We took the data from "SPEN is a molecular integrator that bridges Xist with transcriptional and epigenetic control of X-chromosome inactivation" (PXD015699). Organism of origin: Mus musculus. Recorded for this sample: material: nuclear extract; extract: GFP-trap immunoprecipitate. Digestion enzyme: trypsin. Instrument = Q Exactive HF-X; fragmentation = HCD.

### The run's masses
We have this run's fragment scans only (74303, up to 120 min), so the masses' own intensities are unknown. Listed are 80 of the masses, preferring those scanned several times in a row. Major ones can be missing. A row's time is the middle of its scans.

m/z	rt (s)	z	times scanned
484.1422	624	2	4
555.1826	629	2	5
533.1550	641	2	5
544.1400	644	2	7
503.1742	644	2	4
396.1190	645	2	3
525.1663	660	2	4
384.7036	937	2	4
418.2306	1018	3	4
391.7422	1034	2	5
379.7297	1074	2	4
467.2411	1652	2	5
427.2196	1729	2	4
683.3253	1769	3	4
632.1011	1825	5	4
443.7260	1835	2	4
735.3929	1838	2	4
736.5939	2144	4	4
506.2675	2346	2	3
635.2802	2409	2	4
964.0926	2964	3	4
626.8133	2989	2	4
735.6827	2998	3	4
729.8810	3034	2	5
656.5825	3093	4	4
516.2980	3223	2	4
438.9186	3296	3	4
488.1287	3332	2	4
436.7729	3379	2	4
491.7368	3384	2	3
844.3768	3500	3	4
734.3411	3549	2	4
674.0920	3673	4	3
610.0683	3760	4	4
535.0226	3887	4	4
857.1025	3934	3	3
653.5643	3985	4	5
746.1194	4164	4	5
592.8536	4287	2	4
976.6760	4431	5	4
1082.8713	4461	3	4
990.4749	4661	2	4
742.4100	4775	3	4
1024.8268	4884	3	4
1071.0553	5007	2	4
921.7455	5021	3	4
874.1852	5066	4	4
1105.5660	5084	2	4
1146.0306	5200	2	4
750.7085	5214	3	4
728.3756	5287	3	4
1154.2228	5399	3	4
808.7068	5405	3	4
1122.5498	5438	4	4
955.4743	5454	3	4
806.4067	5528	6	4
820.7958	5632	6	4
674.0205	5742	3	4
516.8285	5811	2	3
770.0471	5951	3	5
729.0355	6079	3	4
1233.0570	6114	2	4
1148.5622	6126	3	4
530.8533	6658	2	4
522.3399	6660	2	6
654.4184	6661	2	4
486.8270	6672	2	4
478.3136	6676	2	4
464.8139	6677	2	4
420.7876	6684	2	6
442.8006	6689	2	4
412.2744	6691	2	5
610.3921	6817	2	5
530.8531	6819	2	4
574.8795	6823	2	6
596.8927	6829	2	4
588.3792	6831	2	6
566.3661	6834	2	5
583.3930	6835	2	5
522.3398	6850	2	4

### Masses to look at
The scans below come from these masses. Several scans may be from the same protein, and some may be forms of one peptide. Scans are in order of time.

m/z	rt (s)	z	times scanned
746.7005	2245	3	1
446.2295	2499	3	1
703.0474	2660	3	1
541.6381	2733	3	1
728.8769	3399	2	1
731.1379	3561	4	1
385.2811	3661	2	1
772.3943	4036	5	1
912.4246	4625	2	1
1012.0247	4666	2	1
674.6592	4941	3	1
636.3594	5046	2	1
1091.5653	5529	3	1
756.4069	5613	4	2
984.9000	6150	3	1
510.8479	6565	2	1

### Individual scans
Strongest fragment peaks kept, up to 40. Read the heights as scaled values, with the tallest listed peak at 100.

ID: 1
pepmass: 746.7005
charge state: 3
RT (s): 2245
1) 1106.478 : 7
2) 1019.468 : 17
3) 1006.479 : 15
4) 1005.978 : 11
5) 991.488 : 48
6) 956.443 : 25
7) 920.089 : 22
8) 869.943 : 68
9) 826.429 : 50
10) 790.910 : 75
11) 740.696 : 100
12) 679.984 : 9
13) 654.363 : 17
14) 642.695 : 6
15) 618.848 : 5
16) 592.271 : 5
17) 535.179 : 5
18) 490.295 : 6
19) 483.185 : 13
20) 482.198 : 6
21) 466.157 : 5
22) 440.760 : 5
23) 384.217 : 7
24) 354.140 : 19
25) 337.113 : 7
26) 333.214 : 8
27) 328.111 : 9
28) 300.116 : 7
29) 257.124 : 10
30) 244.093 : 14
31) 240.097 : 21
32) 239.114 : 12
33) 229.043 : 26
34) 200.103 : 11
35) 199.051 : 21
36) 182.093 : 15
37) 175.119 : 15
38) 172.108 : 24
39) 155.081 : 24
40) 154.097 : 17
Identified fragments: 175.119 y1, 384.217 y7++, 440.760 y8++, 490.295 y9++, 618.848 y11++, 654.363 y12++, 790.910 y15++, 826.429 y16++, 869.943 y17++, 991.488 y19++, 257.124 b2, 239.114 b2-H2O, 240.097 b2-NH3, 354.140 b3-NH3, 482.198 b4-H2O, 483.185 b4-NH3, 740.696 p-H2O+++, 172.108 internal AQ-CO, 200.103 internal AQ, 244.093 internal NE
ID: QQNESAGSEAQEVIPRPAGNR
Certainty: 0.99

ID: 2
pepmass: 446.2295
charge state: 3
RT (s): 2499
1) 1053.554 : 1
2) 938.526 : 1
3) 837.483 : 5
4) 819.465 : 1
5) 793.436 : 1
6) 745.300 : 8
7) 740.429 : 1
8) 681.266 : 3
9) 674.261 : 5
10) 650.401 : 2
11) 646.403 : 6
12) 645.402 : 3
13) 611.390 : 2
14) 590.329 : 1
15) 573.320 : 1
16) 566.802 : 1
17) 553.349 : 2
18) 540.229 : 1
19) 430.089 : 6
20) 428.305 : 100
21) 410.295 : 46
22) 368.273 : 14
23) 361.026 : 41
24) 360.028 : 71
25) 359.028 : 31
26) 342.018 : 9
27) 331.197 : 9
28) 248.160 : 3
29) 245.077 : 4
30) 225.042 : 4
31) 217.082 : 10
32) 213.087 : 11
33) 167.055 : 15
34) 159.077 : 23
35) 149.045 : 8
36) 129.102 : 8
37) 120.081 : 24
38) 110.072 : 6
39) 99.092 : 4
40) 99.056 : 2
Identified fragments: 248.160 y2, 611.390 y5, 740.429 y6, 837.483 y7, 938.526 y8, 1053.554 y9, 129.102 y1-H2O, 819.465 y7-H2O, 566.802 y10-H2O++, 159.077 a2, 110.072 immonium H
ID: DAPDTPELLHTK
Certainty: 0.90

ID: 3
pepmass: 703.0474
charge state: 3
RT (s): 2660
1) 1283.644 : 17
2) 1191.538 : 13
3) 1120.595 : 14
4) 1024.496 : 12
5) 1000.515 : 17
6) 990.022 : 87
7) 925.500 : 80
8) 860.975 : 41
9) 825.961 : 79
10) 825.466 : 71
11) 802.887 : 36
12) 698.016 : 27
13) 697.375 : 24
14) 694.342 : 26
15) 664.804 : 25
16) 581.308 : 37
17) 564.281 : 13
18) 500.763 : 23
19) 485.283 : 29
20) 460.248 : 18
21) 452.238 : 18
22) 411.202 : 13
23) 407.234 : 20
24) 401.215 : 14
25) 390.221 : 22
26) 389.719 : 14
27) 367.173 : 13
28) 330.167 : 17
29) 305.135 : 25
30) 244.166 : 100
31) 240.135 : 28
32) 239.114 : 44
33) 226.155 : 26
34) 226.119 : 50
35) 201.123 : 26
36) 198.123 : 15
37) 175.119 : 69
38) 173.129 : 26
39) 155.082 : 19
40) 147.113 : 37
Identified fragments: nothing assigned
ID: no peptide assigned

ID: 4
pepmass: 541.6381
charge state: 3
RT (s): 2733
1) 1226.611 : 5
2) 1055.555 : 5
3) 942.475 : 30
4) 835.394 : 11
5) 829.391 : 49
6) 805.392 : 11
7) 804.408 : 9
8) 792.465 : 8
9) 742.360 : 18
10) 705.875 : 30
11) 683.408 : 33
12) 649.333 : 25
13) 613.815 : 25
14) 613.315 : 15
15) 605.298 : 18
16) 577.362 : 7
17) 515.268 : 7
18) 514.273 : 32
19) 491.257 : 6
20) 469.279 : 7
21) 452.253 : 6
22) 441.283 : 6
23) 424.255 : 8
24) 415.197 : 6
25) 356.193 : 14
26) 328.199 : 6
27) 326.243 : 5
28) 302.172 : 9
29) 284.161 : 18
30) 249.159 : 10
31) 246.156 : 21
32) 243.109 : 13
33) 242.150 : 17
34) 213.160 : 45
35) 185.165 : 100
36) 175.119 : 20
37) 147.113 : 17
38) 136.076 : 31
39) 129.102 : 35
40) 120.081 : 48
Identified fragments: 175.119 y1, 491.257 y4, 605.298 y5, 742.360 y6, 829.391 y7, 415.197 y7++, 942.475 y8, 1055.555 y9, 1226.611 y11, 613.815 y11++, 649.333 y12++, 705.875 y13++, 213.160 b2, 326.243 b3, 185.165 a2, 242.150 internal LAG, 243.109 internal AGN, 356.193 internal LAGN
ID: VILAGNLLSHNTQSR
Certainty: 0.99

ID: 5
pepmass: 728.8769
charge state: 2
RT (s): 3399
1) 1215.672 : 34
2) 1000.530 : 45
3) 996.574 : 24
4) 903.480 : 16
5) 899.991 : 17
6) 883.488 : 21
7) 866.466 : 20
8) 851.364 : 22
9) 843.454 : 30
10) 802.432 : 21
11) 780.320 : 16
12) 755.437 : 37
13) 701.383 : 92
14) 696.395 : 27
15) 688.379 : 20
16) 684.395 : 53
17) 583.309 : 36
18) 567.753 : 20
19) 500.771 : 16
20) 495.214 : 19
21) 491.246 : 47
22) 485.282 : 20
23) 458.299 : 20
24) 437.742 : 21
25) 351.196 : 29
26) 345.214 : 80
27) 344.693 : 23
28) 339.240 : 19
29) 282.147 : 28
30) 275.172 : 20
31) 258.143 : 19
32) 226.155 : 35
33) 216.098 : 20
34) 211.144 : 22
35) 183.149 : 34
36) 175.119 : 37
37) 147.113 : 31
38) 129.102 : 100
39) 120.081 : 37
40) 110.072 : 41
Identified fragments: 147.113 y1, 345.214 y3, 458.299 y4, 684.395 y6, 755.437 y7, 883.488 y8, 996.574 y9, 129.102 y1-H2O, 866.466 y8-NH3, 216.098 internal AGS
ID: GGAGSMLQAPELPTK
Certainty: 0.99
Another precursor seems to contribute: KPLPDHVSIVEPKDEILPTTPISEQK (4+), giving 226.155 b2, 275.172 y2, 339.240 b3, 491.246 y4, 688.379 b6, 701.383 y6, 802.432 y7, 903.480 y8, 1000.530 y9, 1215.672 b11

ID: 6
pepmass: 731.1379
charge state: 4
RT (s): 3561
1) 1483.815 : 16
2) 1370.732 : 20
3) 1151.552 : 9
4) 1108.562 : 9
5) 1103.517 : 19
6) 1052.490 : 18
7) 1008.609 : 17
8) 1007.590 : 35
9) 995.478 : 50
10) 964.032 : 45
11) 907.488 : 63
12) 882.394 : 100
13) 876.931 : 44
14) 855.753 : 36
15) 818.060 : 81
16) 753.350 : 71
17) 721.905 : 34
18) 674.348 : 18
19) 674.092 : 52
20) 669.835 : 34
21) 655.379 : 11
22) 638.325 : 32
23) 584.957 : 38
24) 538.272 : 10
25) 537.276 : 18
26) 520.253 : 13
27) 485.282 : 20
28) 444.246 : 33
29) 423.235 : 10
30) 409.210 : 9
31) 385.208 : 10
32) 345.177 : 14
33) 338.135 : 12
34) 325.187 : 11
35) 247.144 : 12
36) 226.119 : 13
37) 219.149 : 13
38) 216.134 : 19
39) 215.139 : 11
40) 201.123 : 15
Identified fragments: 423.235 y3, 537.276 y4, 638.325 y5, 753.350 y6, 882.394 y7, 995.478 y8, 1108.562 y9, 216.134 b2, 345.177 b3, 444.246 b4, 907.488 b17++, 964.032 b18++, 520.253 y4-NH3, 1007.590 b9-H2O, 201.123 internal LS
ID: SKEVPVKEKPSFELSGALLEDTNTFR
Certainty: 0.90

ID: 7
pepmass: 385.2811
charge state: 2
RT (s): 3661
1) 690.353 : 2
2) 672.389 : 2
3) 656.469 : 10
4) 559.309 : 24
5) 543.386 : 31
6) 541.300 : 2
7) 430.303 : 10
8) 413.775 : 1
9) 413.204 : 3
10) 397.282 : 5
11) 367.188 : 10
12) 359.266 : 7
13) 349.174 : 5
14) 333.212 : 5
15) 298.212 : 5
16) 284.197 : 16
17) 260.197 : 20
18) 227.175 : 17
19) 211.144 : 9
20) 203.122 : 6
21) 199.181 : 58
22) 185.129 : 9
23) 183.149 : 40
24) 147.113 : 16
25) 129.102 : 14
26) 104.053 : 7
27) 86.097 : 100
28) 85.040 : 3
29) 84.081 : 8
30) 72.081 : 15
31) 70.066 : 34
Identified fragments: 147.113 y1, 260.197 y2, 359.266 y3, 430.303 y4, 543.386 y5, 656.469 y6, 227.175 b2, 129.102 y1-H2O, 199.181 a2, 185.129 internal LA, 284.197 internal LAV, 298.212 internal LLA, 397.282 internal LLAV, 72.081 immonium V, 84.081 immonium K-NH3, 86.097 immonium L/I
ID: LLLAVLK
Certainty: 0.98

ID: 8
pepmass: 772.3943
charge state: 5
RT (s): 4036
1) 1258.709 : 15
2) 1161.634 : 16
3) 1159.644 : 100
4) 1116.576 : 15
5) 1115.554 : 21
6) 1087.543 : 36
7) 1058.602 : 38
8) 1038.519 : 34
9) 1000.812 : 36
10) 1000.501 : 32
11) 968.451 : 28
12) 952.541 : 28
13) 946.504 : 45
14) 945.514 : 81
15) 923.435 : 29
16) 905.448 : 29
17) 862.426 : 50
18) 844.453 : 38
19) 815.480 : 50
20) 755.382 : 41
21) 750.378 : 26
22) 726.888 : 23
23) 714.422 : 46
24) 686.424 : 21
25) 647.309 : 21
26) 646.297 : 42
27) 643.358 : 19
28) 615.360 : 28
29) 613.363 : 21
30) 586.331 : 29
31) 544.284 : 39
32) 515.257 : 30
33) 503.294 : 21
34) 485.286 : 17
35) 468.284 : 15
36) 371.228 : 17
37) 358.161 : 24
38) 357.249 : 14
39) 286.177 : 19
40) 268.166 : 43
Identified fragments: 615.360 y5, 714.422 y6, 815.480 y7, 952.541 y8, 726.888 y12++, 1000.501 y25+++, 371.228 b3
ID: LKEDLFLVDQHAADEKYNFEMLQQHTVLQAQR
Certainty: 0.60
Other possibilities: other (prob. 0.40)

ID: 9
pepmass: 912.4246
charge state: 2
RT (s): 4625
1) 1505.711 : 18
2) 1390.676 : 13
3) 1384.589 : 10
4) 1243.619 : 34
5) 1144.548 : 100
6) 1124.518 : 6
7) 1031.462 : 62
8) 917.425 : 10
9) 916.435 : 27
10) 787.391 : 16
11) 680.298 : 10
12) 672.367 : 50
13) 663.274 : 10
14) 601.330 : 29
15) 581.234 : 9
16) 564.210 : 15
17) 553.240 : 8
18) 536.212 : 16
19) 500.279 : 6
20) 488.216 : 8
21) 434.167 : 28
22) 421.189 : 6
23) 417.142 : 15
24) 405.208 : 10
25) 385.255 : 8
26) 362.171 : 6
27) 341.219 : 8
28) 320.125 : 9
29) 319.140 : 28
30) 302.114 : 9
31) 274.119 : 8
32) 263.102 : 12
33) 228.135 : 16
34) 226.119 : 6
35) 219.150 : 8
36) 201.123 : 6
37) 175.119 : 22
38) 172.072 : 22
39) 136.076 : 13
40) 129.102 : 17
Identified fragments: 175.119 y1, 405.208 y3, 601.330 y5, 672.367 y6, 787.391 y7, 916.435 y8, 1031.462 y9, 1144.548 y10, 1243.619 y11, 1390.676 y12, 1505.711 y13, 172.072 b2, 319.140 b3, 434.167 b4, 581.234 b5, 680.298 b6, 302.114 b3-NH3, 417.142 b4-NH3, 564.210 b5-NH3, 663.274 b6-NH3, 553.240 a5, 201.123 internal VT, 263.102 internal FD, 320.125 internal GFD, 362.171 internal DFV
ID: NGFDFVIDEDAPVTER
Certainty: 0.99

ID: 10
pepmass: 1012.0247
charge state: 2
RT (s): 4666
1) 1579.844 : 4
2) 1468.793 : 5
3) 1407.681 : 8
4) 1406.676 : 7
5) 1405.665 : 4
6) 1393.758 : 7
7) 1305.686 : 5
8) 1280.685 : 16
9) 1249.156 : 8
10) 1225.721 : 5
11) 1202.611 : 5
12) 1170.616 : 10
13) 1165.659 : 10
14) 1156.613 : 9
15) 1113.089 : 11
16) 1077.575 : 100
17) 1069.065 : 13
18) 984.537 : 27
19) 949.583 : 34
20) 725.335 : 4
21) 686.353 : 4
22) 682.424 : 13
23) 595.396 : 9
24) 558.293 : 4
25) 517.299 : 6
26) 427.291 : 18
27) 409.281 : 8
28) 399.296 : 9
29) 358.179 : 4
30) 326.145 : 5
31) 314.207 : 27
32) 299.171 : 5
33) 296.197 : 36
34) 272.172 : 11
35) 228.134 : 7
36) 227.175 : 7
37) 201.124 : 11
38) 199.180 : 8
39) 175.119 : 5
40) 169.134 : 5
Identified fragments: 175.119 y1, 272.172 y2, 595.396 y5, 682.424 y6, 949.583 y9, 1165.659 y11, 1280.685 y12, 1393.758 y13, 1579.844 y15, 228.134 b3
ID: GLGESDALDSEPAVSPLLPR
Certainty: 0.99
Another precursor seems to contribute: ISIIINASAPPYTVQNELKPEQIEQLK (3+), giving 201.124 b2, 314.207 b3, 427.291 b4, 517.299 y4, 984.537 y8, 1225.721 y10, 1468.793 y12

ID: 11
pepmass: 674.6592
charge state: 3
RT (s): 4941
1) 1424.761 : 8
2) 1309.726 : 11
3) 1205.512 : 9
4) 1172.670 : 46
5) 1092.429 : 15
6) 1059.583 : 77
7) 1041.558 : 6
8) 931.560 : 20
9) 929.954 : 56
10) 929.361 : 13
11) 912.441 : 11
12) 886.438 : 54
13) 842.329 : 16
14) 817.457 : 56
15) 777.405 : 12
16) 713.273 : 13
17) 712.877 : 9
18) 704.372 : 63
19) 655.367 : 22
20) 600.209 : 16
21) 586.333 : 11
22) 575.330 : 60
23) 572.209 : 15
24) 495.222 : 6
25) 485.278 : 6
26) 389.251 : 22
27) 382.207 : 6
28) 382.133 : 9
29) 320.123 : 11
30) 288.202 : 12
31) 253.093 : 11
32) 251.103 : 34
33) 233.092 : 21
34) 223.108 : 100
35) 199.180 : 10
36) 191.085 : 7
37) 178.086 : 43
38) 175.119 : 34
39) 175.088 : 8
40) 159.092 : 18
Identified fragments: 175.119 y1, 288.202 y2, 389.251 y3, 575.330 y4, 704.372 y5, 817.457 y6, 1059.583 y8, 1172.670 y9, 1309.726 y10, 655.367 y10++, 1424.761 y11, 712.877 y11++, 777.405 y12++, 886.438 y14++, 929.954 y15++, 251.103 b2, 1092.429 b9, 1205.512 b10, 233.092 b2-H2O, 320.123 b3-H2O, 223.108 a2, 253.093 internal DH, 382.133 internal EDH, 495.222 internal EDHL, 159.092 immonium W
ID: YSSMEDHLEILEWTLR
Certainty: 0.99

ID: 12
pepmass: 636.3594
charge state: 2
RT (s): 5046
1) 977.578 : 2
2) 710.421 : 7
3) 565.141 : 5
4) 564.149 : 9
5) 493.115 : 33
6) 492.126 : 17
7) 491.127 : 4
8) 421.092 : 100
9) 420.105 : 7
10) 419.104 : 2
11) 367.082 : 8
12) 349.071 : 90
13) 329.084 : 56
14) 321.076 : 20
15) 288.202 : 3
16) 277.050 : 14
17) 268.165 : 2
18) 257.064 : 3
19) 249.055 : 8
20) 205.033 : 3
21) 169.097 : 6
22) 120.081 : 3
Identified fragments: 288.202 y2, 710.421 y6, 977.578 y9, 120.081 immonium F
ID: FFPAVPLPDIR
Certainty: 0.90

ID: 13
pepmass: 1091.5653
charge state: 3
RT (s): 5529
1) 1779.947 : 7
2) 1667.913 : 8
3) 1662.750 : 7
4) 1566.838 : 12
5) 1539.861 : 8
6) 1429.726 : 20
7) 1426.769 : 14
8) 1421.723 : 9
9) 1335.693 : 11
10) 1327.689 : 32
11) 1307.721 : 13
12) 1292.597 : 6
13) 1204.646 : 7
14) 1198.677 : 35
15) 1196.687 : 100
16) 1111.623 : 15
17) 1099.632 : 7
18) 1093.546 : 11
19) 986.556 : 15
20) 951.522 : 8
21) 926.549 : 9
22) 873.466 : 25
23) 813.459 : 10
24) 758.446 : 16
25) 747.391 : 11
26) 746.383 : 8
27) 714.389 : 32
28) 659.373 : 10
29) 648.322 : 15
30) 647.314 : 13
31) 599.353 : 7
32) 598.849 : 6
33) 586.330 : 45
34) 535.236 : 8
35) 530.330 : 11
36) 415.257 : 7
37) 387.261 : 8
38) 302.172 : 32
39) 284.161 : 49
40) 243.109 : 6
Identified fragments: 530.330 y5, 659.373 y6, 758.446 y7, 873.466 y8, 986.556 y9, 1099.632 y10, 1196.687 y11, 598.849 y11++, 1566.838 y14, 1779.947 y16, 1204.646 y22++, 1335.693 y24++, 1429.726 y26++, 302.172 b3, 415.257 b4, 1307.721 y12-NH3, 284.161 b3-H2O, 387.261 a4, 243.109 internal NQ, 599.353 y11++ isotope
ID: TSLIGMFDSDANKLNVNQQPLLDVEGNLVK
Certainty: 0.90

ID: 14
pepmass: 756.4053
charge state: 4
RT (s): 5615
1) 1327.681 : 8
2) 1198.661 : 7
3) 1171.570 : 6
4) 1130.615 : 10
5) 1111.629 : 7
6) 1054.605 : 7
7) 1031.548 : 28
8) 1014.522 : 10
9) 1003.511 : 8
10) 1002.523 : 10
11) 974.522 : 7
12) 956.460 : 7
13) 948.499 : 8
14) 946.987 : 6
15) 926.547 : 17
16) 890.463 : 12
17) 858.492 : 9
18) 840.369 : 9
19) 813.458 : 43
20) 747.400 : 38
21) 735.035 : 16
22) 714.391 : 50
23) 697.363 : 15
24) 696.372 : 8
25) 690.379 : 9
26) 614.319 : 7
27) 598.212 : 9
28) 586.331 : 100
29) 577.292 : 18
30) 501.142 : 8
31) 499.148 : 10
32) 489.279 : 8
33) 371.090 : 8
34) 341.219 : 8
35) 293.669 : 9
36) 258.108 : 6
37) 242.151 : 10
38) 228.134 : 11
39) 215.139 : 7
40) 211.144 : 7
Identified fragments: 577.292 y6, 690.379 y7, 747.400 y8, 974.522 y10, 1031.548 y11, 1130.615 y12, 211.144 b2, 890.463 b17++, 946.987 b18++, 1014.522 y11-NH3, 228.134 internal GIG, 341.219 internal LGIG
ID: LPPNKLVSDDLDSSLANLVGNLGIGNGTTK
Certainty: 0.90

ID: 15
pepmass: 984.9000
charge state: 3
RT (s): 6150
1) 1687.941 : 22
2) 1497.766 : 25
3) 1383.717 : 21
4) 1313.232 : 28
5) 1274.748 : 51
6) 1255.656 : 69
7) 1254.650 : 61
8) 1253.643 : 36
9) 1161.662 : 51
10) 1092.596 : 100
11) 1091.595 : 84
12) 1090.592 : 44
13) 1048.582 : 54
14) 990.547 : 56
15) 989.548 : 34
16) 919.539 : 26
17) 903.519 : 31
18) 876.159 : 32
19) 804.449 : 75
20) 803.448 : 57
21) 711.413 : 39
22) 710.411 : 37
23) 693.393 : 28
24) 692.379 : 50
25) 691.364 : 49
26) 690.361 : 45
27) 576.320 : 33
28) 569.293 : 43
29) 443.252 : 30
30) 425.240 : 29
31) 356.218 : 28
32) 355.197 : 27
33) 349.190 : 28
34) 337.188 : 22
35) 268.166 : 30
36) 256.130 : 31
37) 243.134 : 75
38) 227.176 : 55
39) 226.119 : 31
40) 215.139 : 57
Identified fragments: 919.539 y7, 1048.582 y8, 1161.662 y9, 1274.748 y10, 1687.941 y14, 1313.232 y23++, 227.176 b2
ID: LITPQTLNLTAVNEAVLIENLEIFRK
Certainty: 0.90

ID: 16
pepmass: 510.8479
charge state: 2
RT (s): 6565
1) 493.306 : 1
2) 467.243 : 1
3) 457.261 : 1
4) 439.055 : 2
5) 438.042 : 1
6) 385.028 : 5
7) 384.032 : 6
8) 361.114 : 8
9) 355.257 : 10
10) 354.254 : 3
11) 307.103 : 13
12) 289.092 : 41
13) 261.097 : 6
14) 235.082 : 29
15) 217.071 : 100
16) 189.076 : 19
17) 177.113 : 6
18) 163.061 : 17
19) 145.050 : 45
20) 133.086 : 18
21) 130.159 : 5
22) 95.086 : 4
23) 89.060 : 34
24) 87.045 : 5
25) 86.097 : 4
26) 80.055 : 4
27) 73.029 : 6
Identified fragments: nothing assigned
ID: unidentified

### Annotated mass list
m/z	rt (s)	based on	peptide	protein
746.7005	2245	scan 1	QQNESAGSEAQEVIPRPAGNR	Snip1
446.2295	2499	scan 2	DAPDTPELLHTK	Abl1
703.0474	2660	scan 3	unknown	-
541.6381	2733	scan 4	VILAGNLLSHNTQSR	Pold2
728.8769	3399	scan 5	GGAGSMLQAPELPTK	Abl1
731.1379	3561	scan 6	SKEVPVKEKPSFELSGALLEDTNTFR	Snip1
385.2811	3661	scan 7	LLLAVLK	Pms2 (or a close relative)
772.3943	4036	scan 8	LKEDLFLVDQHAADEKYNFEMLQQHTVLQAQR (uncertain)	Pms2, if the peptide is right
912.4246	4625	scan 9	NGFDFVIDEDAPVTER	Pms2
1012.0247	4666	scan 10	GLGESDALDSEPAVSPLLPR	Abl1
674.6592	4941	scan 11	YSSMEDHLEILEWTLR	Pold2
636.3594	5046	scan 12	FFPAVPLPDIR	Marf1
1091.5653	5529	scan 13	TSLIGMFDSDANKLNVNQQPLLDVEGNLVK	Pms2
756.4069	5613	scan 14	LPPNKLVSDDLDSSLANLVGNLGIGNGTTK	Picalm
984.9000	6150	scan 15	LITPQTLNLTAVNEAVLIENLEIFRK	Pms2
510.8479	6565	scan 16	unknown	-

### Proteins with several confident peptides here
- Scans 1 and 6: 2 peptides of Smad nuclear-interacting protein 1 (Snip1, Q8BIZ6). These scans cover residues 181-227 of its 383 residues.
- Scans 2, 5 and 10: 3 peptides of Tyrosine-protein kinase ABL1 (Abl1, P00520). These scans cover residues 517-531 and 543-574 of its 1123 residues.
- Scans 4 and 11: 2 peptides of DNA polymerase delta subunit 2 (Pold2, O35654). These scans cover residues 241-255 and 355-370 of its 469 residues.
- Scans 7, 9, 13 and 15: 4 peptides of Mismatch repair endonuclease PMS2 (Pms2, P54279). These scans cover residues 350-386 and 720-761 of its 859 residues. 1 of the peptides could also come from a close relative. Scan 8 may belong here too.